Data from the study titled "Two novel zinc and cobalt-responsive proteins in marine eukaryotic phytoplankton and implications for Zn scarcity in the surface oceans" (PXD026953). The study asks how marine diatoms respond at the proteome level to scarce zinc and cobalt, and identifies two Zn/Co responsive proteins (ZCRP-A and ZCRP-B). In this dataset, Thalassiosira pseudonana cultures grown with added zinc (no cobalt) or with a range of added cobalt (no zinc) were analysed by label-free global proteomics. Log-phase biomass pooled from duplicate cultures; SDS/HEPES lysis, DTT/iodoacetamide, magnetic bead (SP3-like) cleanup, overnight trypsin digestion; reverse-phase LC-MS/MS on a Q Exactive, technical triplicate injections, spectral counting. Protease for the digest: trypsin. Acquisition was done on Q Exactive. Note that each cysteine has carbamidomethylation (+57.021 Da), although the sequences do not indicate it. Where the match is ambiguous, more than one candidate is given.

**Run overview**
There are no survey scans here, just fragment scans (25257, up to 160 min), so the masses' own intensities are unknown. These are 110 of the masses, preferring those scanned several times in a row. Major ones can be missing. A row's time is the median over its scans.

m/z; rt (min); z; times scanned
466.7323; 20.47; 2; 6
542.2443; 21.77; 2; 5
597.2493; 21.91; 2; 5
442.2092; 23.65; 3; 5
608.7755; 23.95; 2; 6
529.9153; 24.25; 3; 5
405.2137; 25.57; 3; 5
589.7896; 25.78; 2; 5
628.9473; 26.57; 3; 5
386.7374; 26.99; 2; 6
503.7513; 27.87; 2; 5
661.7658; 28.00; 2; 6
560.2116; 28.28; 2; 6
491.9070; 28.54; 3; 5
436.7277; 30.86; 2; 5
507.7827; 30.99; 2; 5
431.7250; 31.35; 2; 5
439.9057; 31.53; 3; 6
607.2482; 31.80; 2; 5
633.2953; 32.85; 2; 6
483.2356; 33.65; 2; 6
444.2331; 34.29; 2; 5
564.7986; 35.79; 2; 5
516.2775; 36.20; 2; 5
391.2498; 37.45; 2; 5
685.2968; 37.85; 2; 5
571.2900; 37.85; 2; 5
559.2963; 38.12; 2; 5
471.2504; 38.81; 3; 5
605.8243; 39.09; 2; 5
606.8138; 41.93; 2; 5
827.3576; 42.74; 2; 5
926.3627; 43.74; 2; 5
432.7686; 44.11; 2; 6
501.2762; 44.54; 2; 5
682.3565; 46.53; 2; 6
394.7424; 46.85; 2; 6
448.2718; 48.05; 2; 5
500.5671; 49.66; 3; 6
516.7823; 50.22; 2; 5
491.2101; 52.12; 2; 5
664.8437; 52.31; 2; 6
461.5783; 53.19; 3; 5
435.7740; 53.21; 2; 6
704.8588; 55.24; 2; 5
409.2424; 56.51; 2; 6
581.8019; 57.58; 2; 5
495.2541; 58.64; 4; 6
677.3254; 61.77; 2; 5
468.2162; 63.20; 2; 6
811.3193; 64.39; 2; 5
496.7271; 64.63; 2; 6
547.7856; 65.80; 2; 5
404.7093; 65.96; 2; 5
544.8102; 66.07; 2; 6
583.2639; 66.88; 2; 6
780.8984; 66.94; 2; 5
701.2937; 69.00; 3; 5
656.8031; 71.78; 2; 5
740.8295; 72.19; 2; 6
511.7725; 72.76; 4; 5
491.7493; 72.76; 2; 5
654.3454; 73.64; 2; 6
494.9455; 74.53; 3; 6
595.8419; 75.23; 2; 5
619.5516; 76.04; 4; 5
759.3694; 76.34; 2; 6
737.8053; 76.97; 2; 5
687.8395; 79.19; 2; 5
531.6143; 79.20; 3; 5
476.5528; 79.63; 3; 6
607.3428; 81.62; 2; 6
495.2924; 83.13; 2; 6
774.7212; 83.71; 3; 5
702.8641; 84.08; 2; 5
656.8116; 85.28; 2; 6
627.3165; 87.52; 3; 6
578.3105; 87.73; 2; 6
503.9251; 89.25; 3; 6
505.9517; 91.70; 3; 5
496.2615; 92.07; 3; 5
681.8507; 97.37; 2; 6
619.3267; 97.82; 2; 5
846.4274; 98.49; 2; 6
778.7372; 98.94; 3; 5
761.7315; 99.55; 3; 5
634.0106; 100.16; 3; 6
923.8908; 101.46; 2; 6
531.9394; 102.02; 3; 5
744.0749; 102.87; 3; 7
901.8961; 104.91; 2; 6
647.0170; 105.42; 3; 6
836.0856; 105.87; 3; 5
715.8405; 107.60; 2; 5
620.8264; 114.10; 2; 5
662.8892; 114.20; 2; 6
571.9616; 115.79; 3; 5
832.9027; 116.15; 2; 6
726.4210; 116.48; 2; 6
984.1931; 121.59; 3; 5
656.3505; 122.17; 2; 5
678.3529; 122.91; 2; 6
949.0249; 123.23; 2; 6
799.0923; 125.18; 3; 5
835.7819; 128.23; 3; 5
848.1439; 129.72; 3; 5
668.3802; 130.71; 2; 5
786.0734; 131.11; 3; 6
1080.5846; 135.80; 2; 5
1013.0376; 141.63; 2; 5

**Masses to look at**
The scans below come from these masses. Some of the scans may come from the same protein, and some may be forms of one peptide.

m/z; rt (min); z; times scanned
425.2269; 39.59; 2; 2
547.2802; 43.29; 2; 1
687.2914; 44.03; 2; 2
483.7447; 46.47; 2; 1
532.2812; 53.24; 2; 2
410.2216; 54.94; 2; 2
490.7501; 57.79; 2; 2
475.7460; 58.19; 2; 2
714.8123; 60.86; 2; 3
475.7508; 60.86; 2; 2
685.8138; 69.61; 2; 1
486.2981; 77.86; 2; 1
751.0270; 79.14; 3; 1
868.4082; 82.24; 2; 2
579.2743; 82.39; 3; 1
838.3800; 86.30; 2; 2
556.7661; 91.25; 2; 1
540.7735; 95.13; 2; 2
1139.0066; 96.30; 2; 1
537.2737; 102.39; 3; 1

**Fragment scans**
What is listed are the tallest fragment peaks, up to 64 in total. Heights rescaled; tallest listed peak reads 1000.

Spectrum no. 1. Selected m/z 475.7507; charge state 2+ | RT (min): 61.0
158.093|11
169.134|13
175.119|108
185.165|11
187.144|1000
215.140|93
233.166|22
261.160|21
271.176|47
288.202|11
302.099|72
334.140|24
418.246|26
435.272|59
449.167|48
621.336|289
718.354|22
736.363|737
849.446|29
Explained peaks: 175.12 (y1 +R) | 288.20 (y2 +I) | 435.27 (y3 +F) | 621.34 (y5 +GE) | 736.36 (y6 +D) | 849.45 (y7 +I) | 215.14 (b2 +TI) | 158.09 (y1-NH3) | 271.18 (y2-NH3) | 418.25 (y3-NH3) | 718.35 (y6-H2O) | 187.14 (a2) | 233.17 (int(FI-CO)) | 261.16 (int(FI)) | 302.10 (int(DGE)) | 334.14 (int(GEF)) | 449.17 (int(DGEF))
Candidate peptides:
1. TIDGEFIR (99%)

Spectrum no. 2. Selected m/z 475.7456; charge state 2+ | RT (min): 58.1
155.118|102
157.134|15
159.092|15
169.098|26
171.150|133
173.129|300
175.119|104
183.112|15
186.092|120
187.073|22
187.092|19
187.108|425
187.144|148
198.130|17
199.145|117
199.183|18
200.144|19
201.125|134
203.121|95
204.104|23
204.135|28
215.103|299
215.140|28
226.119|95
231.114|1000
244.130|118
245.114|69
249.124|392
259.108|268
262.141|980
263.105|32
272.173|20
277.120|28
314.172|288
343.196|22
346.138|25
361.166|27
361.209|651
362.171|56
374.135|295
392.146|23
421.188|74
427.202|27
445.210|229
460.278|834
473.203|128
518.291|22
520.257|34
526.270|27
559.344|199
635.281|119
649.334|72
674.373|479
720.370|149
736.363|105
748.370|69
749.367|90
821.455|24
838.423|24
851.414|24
Explained peaks: 262.14 (y2 +DK) | 361.21 (y3 +V) | 460.28 (y4 +V) | 559.34 (y5 +V) | 674.37 (y6 +D) | 277.12 (b2 +EF) | 392.15 (b3 +D) | 244.13 (y2-H2O) | 245.11 (y2-NH3) | 343.20 (y3-H2O) | 259.11 (b2-H2O) | 374.14 (b3-H2O) | 473.20 (b4-H2O) | 249.12 (a2) | 171.15 (int(VV-CO)) | 187.11 (int(DV-CO)) | 199.15 (int(VV)) | 215.10 (int(DV)) | 263.11 (int(FD)) | 314.17 (int(DVV)) | 362.17 (int(FDV))
Candidate peptides:
1. EFDVVVDK (99%)
Apparently also in the isolation window: SLLDVGCGK, 2+, precursor 474.74. Ions: 201.13 (b2) | 204.14 (y2) | 421.19 (y4) | 520.26 (y5) | 635.28 (y6) | 748.37 (y7)

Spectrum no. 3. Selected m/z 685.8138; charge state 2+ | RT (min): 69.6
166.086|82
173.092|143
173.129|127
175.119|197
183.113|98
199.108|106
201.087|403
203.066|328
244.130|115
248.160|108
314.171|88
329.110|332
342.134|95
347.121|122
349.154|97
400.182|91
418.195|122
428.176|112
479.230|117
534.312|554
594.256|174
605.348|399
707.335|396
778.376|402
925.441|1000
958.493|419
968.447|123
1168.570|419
Explained peaks: 248.16 (y2 +TK) | 479.23 (y4 +CA) | 594.26 (y5 +D) | 707.34 (y6 +L) | 778.38 (y7 +A) | 925.44 (y8 +F) | 1168.57 (y11 +SGV) | 203.07 (b2 +SD) | 347.12 (b4 +SG) | 329.11 (b4-H2O) | 428.18 (b5-H2O) | 173.09 (int(AT)) | 244.13 (int(SGV))
Candidate peptides:
1. SDSGVFALDCATK (99%)

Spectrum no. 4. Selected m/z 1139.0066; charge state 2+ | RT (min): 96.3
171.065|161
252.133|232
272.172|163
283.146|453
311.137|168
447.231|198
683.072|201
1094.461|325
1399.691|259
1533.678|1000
Explained peaks: 447.23 (y4) | 1094.46 (y10) | 1533.68 (y14) | 311.14 (b2 +FY) | 283.15 (a2)
Candidate peptides:
1. FYYPATPNLDFGPCADSQGR with an M+1 precursor (60%)
2. none of these (40%)

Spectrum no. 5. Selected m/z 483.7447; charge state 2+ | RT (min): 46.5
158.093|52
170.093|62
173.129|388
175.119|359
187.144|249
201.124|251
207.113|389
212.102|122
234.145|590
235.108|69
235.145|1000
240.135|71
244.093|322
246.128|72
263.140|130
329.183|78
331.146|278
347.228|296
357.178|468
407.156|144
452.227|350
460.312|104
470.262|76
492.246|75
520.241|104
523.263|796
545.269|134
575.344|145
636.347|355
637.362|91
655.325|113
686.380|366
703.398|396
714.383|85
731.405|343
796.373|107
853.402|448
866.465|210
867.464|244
Explained peaks: 175.12 (y1 +R) | 452.23 (y4 +GGY) | 523.26 (y5 +A) | 636.35 (y6 +L) | 796.37 (y7 +C) | 853.40 (y8 +G) | 331.15 (b3 +LGC) | 158.09 (y1-NH3)
Candidate peptides:
1. LGCLAGGYR (99%)

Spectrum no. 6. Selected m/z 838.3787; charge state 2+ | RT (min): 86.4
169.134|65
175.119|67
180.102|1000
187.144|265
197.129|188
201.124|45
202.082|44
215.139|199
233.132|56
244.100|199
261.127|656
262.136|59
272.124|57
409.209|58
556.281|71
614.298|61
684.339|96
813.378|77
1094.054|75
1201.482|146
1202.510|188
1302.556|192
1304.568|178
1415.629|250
Explained peaks: 262.14 (y2 +DK) | 409.21 (y3 +F) | 556.28 (y4 +F) | 684.34 (y6 +AG) | 813.38 (y7 +E) | 1201.48 (y11) | 1302.56 (y12 +T) | 1415.63 (y13 +L) | 261.13 (b2 +LM(+15.99)) | 197.13 (b2-CH4SO) | 233.13 (a2)
Candidate peptides:
1. LM(+15.99)LTGTDDEAGFFDK (99%)

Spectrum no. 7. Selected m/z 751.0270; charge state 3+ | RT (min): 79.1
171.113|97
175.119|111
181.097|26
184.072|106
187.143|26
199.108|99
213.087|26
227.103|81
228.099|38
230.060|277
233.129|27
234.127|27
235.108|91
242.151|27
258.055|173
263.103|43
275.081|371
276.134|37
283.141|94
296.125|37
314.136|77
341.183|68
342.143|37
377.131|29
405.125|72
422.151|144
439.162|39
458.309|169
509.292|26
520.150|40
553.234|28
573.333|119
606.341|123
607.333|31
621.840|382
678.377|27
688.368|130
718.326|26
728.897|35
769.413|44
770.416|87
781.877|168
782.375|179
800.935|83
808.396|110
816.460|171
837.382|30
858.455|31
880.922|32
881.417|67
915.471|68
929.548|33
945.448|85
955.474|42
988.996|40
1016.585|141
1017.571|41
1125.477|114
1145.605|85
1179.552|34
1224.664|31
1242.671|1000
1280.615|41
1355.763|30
Explained peaks: 175.12 (y1 +R) | 458.31 (y4 +AVI) | 573.33 (y5 +D) | 688.37 (y6 +D) | 816.46 (y7 +K) | 929.55 (y8 +I) | 1016.59 (y9 +S) | 1145.61 (y10 +E) | 1242.67 (y11 +P) | 621.84 (y11++) | 1355.76 (y12 +I) | 678.38 (y12++) | 728.90 (y13++ +T) | 800.94 (y15++ +GS) | 915.47 (y17++ +DN) | 989.00 (y18++ +F) | 275.08 (b2 +CN) | 422.15 (b3 +F) | 1224.66 (y11-H2O) | 258.06 (b2-NH3) | 405.13 (b3-NH3) | 520.15 (b4-NH3) | 171.11 (int(AV)) | 199.11 (int(PE-CO)) | 227.10 (int(PE)) | 235.11 (int(FD-CO)) | 263.10 (int(FD)) | 296.13 (int(PES-H2O)) | 314.14 (int(PES))
Candidate peptides:
1. CNFDNGSTIPESIKDDAVIR (99%)

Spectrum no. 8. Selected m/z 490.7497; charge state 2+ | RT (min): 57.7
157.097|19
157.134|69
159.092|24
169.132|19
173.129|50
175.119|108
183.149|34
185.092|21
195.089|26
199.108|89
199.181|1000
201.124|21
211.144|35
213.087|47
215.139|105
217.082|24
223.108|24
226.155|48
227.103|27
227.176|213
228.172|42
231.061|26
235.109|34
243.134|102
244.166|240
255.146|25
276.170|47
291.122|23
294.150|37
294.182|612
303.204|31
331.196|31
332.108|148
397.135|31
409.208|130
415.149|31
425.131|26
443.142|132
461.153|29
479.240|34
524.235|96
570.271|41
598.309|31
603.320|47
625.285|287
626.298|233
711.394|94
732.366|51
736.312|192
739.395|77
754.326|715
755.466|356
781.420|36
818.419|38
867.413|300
Explained peaks: 294.18 (y2 +FK) | 409.21 (y3 +D) | 524.24 (y4 +D) | 625.29 (y5 +T) | 754.33 (y6 +E) | 867.41 (y7 +L) | 227.18 (b2 +LL) | 276.17 (y2-H2O) | 736.31 (y6-H2O) | 199.18 (a2) | 215.14 (int(LE-CO)) | 217.08 (int(TD)) | 231.06 (int(DD)) | 243.13 (int(LE)) | 332.11 (int(TDD)) | 461.15 (int(ETDD))
Candidate peptides:
1. LLETDDFK (99%)

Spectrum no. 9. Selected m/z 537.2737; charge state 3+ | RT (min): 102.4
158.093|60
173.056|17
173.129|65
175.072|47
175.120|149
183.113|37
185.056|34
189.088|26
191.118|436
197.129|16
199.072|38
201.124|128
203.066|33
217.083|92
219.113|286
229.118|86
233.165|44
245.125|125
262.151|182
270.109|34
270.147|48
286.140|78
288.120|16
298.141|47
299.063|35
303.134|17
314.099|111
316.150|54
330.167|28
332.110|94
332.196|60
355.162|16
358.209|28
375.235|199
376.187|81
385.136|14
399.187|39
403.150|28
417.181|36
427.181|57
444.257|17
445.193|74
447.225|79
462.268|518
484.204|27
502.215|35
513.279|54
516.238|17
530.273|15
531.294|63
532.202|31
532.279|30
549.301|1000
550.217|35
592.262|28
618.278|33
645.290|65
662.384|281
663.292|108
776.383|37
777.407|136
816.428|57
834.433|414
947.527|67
Explained peaks: -
Candidate peptides: no peptide assigned

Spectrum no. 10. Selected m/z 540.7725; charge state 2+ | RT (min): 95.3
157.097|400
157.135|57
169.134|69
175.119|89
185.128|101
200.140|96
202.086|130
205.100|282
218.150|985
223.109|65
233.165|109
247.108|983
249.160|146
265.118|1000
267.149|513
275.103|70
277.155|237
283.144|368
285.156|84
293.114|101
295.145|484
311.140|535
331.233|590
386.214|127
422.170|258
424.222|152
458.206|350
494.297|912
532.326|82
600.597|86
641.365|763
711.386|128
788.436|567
Explained peaks: 218.15 (y2 +AK) | 331.23 (y3 +L) | 494.30 (y4 +Y) | 641.37 (y5 +F) | 788.44 (y6 +F) | 293.11 (b2 +EY) | 200.14 (y2-H2O) | 275.10 (b2-H2O) | 422.17 (b3-H2O) | 265.12 (a2) | 157.14 (int(LA-CO)) | 185.13 (int(LA)) | 249.16 (int(YL-CO)) | 267.15 (int(FF-CO)) | 277.16 (int(YL)) | 283.14 (int(YF-CO)) | 295.15 (int(FF)) | 311.14 (int(YF)) | 424.22 (int(FYL)) | 458.21 (int(YFF))
Candidate peptides:
1. EYFFYLAK (99%)

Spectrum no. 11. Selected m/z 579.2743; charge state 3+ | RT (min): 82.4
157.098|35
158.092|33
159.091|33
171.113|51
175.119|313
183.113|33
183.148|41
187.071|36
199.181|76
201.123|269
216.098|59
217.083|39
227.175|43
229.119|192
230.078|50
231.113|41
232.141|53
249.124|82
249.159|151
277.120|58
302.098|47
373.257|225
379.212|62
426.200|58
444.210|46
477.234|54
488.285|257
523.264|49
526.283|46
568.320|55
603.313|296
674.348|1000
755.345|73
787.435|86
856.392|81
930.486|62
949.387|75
Explained peaks: 175.12 (y1 +R) | 373.26 (y3 +VV) | 488.29 (y4 +D) | 603.31 (y5 +D) | 674.35 (y6 +A) | 787.44 (y7 +I) | 229.12 (b2 +VE) | 444.21 (b4 +SQ) | 949.39 (b8) | 158.09 (y1-NH3) | 426.20 (b4-H2O) | 201.12 (a2) | 187.07 (int(AD)) | 216.10 (int(SQ)) | 217.08 (int(ES)) | 230.08 (int(ND)) | 249.12 (int(FE-CO)) | 277.12 (int(FE)) | 302.10 (int(ADD))
Candidate peptides:
1. VESQFENDIADDVVR (99%)

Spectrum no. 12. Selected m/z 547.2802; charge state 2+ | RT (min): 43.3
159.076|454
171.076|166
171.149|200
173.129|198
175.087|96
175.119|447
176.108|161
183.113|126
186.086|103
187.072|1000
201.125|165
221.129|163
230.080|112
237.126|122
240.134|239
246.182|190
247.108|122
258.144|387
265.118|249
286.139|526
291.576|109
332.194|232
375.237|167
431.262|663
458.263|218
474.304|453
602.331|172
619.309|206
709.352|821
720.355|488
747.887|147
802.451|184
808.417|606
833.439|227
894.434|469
Explained peaks: 332.19 (y3 +GQK) | 431.26 (y4 +V) | 709.35 (y6 +YD) | 808.42 (y7 +V) | 187.07 (b2 +GE) | 286.14 (b3 +V) | 159.08 (a2) | 258.14 (a3) | 186.09 (int(GQ))
Candidate peptides:
1. GEVVYDVGQK (99%)

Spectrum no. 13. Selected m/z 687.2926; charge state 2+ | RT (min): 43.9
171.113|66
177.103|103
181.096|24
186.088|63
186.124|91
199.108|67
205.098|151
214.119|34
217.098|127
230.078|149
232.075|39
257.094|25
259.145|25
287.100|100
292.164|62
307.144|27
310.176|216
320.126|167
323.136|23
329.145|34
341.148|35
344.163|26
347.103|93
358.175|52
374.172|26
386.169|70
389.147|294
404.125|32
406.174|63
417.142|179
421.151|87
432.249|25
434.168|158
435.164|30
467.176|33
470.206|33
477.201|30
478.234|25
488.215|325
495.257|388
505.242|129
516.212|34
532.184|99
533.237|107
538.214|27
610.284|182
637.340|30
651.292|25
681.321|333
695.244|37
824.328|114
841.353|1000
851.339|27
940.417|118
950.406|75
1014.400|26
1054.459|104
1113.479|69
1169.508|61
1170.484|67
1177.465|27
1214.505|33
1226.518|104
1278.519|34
Explained peaks: 310.18 (y2 +YK) | 495.26 (y4 +GQ) | 610.28 (y5 +D) | 681.32 (y6 +A) | 841.35 (y7 +C) | 940.42 (y8 +V) | 1054.46 (y9 +N) | 1169.51 (y10 +D) | 1226.52 (y11 +G) | 205.10 (b2 +FG) | 320.13 (b3 +D) | 434.17 (b4 +N) | 533.24 (b5 +V) | 292.16 (y2-H2O) | 478.23 (y4-NH3) | 824.33 (y7-NH3) | 417.14 (b4-NH3) | 516.21 (b5-NH3) | 177.10 (a2) | 406.17 (a4) | 505.24 (a5) | 186.09 (int(GQ)) | 186.12 (int(NV-CO)) | 214.12 (int(NV)) | 230.08 (int(DN)) | 232.08 (int(CA)) | 287.10 (int(GDN)) | 329.15 (int(DNV)) | 347.10 (int(CAD)) | 386.17 (int(GDNV)) | 404.13 (int(CADG))
Candidate peptides:
1. FGDNVCADGQYK (99%)

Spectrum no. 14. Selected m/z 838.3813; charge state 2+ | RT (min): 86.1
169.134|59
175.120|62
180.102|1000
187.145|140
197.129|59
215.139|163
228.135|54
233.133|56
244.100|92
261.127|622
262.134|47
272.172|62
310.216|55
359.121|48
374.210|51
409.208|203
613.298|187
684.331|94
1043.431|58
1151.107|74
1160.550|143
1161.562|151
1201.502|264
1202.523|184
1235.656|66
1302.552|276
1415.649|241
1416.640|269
The same precursor as scan 6 and at about the same time. Shared peaks include scan 6's b2, y3, y6, y11 and y12.
Explained peaks: 409.21 (y3 +FDK) | 613.30 (y5 +GF) | 684.33 (y6 +A) | 1043.43 (y9 +DDE) | 1201.50 (y11 +GT) | 1302.55 (y12 +T) | 261.13 (b2 +LM(+15.99)) | 374.21 (b3 +L) | 197.13 (b2-CH4SO) | 233.13 (a2) | 187.15 (int(LT-CO)) | 215.14 (int(LT))
Candidate peptides:
1. LM(+15.99)LTGTDDEAGFFDK (99%)

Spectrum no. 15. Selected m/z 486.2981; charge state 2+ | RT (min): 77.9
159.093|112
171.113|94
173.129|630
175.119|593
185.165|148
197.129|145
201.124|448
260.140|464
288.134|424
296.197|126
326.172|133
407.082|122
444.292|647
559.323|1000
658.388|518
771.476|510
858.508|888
Explained peaks: 175.12 (y1 +R) | 444.29 (y4 +VAV) | 559.32 (y5 +D) | 658.39 (y6 +V) | 771.48 (y7 +L) | 858.51 (y8 +S) | 201.12 (b2 +IS) | 296.20 (b3-H2O) | 173.13 (a2) | 171.11 (int(VA))
Candidate peptides:
1. ISLVDVAVR (99%)

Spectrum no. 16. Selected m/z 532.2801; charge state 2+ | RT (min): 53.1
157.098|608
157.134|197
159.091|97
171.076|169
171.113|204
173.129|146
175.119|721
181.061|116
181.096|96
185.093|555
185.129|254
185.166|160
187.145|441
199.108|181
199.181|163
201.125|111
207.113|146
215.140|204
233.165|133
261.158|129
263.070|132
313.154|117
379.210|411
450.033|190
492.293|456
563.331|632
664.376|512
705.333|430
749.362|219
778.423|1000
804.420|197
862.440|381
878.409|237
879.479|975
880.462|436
Explained peaks: 175.12 (y1 +R) | 379.21 (y3 +GF) | 492.29 (y4 +L) | 563.33 (y5 +A) | 664.38 (y6 +T) | 778.42 (y7 +N) | 879.48 (y8 +T) | 185.09 (b2 +SP) | 862.44 (y8-NH3) | 157.10 (a2) | 157.13 (int(AL-CO)) | 171.11 (int(LG)) | 181.10 (int(PT-H2O)) | 185.13 (int(AL)) | 199.11 (int(PT)) | 313.15 (int(PTN))
Candidate peptides:
1. SPTNTALGFR (99%)

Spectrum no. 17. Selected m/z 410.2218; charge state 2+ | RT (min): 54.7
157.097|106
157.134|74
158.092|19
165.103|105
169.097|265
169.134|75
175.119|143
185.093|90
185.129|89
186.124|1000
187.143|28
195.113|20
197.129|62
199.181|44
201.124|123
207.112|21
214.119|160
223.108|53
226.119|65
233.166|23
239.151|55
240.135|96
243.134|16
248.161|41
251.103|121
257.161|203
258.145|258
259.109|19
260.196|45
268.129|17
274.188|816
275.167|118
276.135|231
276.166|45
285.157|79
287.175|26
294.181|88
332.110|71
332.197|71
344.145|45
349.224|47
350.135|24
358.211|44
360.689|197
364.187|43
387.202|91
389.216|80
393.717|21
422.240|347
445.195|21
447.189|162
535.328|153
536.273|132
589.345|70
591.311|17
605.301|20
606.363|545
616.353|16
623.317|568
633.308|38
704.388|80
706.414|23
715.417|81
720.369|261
Explained peaks: 175.12 (y1 +R) | 274.19 (y2 +V) | 389.22 (y3 +D) | 623.32 (y5 +SF) | 720.37 (y6 +P) | 360.69 (y6++) | 197.13 (b2 +VP) | 158.09 (y1-NH3) | 257.16 (y2-NH3) | 605.30 (y5-H2O) | 169.13 (a2) | 350.14 (int(SFD)) | 447.19 (int(PSFD))
Candidate peptides:
1. VPSFDVR (99%)

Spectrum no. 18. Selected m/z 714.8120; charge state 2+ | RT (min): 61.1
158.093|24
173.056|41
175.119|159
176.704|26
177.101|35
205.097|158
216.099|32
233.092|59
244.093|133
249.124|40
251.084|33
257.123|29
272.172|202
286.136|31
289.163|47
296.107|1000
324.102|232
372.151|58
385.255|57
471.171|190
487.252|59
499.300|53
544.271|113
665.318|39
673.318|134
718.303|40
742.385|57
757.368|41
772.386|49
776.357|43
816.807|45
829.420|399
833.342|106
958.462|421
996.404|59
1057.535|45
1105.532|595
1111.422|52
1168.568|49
Explained peaks: 175.12 (y1 +R) | 272.17 (y2 +P) | 385.26 (y3 +L) | 499.30 (y4 +N) | 742.39 (y6 +NE) | 829.42 (y7 +S) | 958.46 (y8 +E) | 1105.53 (y9 +F) | 324.10 (b2 +CY) | 471.17 (b3 +F) | 158.09 (y1-NH3) | 296.11 (a2) | 216.10 (int(NE-CO)) | 244.09 (int(NE))
Candidate peptides:
1. CYFESNENLPR (99%)

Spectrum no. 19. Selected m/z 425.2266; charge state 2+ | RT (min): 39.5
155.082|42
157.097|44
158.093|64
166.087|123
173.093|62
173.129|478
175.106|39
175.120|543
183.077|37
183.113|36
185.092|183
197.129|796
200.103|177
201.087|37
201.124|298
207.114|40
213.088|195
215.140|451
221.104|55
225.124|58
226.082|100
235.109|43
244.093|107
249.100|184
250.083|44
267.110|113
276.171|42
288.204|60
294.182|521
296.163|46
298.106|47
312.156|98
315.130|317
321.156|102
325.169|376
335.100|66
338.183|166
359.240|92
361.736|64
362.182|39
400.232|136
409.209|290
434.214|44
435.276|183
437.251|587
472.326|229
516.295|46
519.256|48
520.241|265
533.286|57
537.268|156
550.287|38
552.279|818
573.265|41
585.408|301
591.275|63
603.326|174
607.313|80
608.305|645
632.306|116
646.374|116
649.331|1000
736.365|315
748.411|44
Explained peaks: 175.12 (y1 +R) | 338.18 (y2 +Y) | 437.25 (y3 +V) | 552.28 (y4 +D) | 649.33 (y5 +P) | 325.17 (y5++) | 736.37 (y6 +S) | 201.12 (b2 +IS) | 158.09 (y1-NH3) | 321.16 (y2-NH3) | 632.31 (y5-NH3) | 183.11 (b2-H2O) | 173.13 (a2) | 157.10 (int(SP-CO)) | 185.09 (int(SP)) | 213.09 (int(PD)) | 312.16 (int(PDV))
Candidate peptides:
1. ISPDVYR (99%)

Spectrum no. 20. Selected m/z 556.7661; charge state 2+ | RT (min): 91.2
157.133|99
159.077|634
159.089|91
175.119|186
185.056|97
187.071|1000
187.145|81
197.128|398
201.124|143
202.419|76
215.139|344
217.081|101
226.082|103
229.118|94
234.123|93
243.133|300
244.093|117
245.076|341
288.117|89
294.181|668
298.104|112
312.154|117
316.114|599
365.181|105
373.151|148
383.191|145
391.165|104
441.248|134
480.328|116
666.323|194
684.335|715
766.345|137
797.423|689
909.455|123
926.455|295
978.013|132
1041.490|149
Explained peaks: 294.18 (y2 +FK) | 441.25 (y3 +F) | 684.34 (y5 +EN) | 797.42 (y6 +I) | 926.46 (y7 +E) | 1041.49 (y8 +D) | 187.07 (b2 +AD) | 316.11 (b3 +E) | 666.32 (y5-H2O) | 298.10 (b3-H2O) | 159.08 (a2) | 288.12 (a3) | 215.14 (int(EI-CO)) | 217.08 (int(DE-CO)) | 226.08 (int(EN-H2O)) | 243.13 (int(EI)) | 244.09 (int(EN)) | 245.08 (int(DE))
Candidate peptides:
1. ADEIENFFK (99%)

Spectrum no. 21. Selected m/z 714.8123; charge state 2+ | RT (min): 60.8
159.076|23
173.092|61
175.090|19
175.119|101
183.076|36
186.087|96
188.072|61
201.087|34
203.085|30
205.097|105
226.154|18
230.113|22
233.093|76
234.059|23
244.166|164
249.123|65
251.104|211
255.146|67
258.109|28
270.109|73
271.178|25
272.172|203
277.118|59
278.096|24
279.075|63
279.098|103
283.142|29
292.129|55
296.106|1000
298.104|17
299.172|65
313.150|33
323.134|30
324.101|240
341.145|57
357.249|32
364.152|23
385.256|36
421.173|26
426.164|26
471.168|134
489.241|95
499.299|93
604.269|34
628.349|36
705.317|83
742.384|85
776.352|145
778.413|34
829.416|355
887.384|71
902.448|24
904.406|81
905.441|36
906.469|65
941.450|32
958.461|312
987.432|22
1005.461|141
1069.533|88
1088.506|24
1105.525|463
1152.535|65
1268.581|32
The same precursor as scan 18 and at about the same time. The peaks in common include that scan's y1, y2, y3, y4, y6, y7, y8 and y9.
Explained peaks: 175.12 (y1 +R) | 272.17 (y2 +P) | 385.26 (y3 +L) | 499.30 (y4 +N) | 742.38 (y6 +NE) | 829.42 (y7 +S) | 958.46 (y8 +E) | 1105.53 (y9 +F) | 1268.58 (y10 +Y) | 324.10 (b2 +CY) | 471.17 (b3 +F) | 255.15 (y2-NH3) | 1088.51 (y9-NH3) | 296.11 (a2) | 249.12 (int(FE-CO)) | 277.12 (int(FE)) | 364.15 (int(FES))
Candidate peptides:
1. CYFESNENLPR (99%)

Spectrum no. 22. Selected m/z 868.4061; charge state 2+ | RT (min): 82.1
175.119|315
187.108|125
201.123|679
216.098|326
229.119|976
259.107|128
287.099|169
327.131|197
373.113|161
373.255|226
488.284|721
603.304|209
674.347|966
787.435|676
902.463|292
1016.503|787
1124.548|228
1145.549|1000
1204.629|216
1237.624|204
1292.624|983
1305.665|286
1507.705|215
Same neutral mass as scan 11, in a different charge state and at about the same time. The peaks in common include scan 11's b2, y1, y3, y4, y5, y6 and y7.
Explained peaks: 175.12 (y1 +R) | 373.26 (y3 +VV) | 488.28 (y4 +D) | 603.30 (y5 +D) | 674.35 (y6 +A) | 787.44 (y7 +I) | 902.46 (y8 +D) | 1016.50 (y9 +N) | 1145.55 (y10 +E) | 1292.62 (y11 +F) | 1507.71 (y13 +SQ) | 229.12 (b2 +VE) | 201.12 (a2) | 216.10 (int(SQ))
Candidate peptides:
1. VESQFENDIADDVVR (99%)

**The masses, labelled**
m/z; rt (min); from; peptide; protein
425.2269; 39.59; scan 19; ISPDVYR; ACC
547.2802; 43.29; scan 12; GEVVYDVGQK; cGMP-dependent protein kinase (B8C8N9)
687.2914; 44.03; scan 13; FGDNVCADGQYK; WSC domain-containing protein (B8CGR0)
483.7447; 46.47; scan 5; LGCLAGGYR; cGMP-dependent protein kinase (B8C8N9)
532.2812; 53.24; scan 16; SPTNTALGFR; RPN3
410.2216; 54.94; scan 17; VPSFDVR; ACC
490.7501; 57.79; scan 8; LLETDDFK; ACC
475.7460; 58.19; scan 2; EFDVVVDK; ACC
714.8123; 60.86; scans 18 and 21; CYFESNENLPR; WSC domain-containing protein (B8CGR0)
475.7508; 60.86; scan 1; TIDGEFIR; WSC domain-containing protein (B8CGR0)
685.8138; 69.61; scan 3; SDSGVFALDCATK; Aminopeptidase (B5YLN3)
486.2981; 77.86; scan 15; ISLVDVAVR; RPN3
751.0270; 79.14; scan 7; CNFDNGSTIPESIKDDAVIR; WSC domain-containing protein (B8CGR0)
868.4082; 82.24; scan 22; VESQFENDIADDVVR; ACC
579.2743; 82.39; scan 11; VESQFENDIADDVVR; ACC
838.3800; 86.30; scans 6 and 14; LM(+15.99)LTGTDDEAGFFDK; ACC
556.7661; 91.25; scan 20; ADEIENFFK; Aminopeptidase (B5YLN3)
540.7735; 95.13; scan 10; EYFFYLAK; ACC
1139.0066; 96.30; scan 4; FYYPATPNLDFGPCADSQGR with an M+1 precursor (uncertain); WSC domain-containing protein (B8CGR0), if the peptide is right
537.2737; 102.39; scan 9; unlabelled; -

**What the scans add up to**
- Scans 1, 7, 13, 18 and 21: 4 peptides of WSC domain-containing protein (THAPSDRAFT_25912, B8CGR0, Thalassiosira pseudonana). These scans cover residues 32-43, 95-114 and 238-256 of its 534 residues. Scan 4 may belong here too.
- Scans 2, 6, 8, 10, 11, 14, 17, 19 and 22: 7 peptides of Acetyl-coa carboxylase (ACC, B5YMF5, Thalassiosira pseudonana). These scans cover residues 579-586, 671-677, 876-890, 973-979, 1286-1293, 1732-1746 and 2003-2010 of its 2088 residues.
- Scans 3 and 20: 2 peptides of Aminopeptidase (THAPS_269937, B5YLN3, Thalassiosira pseudonana). These scans cover residues 173-185 and 772-780 of its 822 residues.
- Scans 5 and 12: 2 peptides of cGMP-dependent protein kinase (THAPSDRAFT_12983, B8C8N9, Thalassiosira pseudonana). These scans cover residues 57-66 and 425-433 of its 477 residues.
- Scans 15 and 16: 2 peptides of 26S proteasome regulatory subunit 3 (RPN3, B8CE75, Thalassiosira pseudonana). These scans cover residues 106-115 and 207-215 of its 325 residues.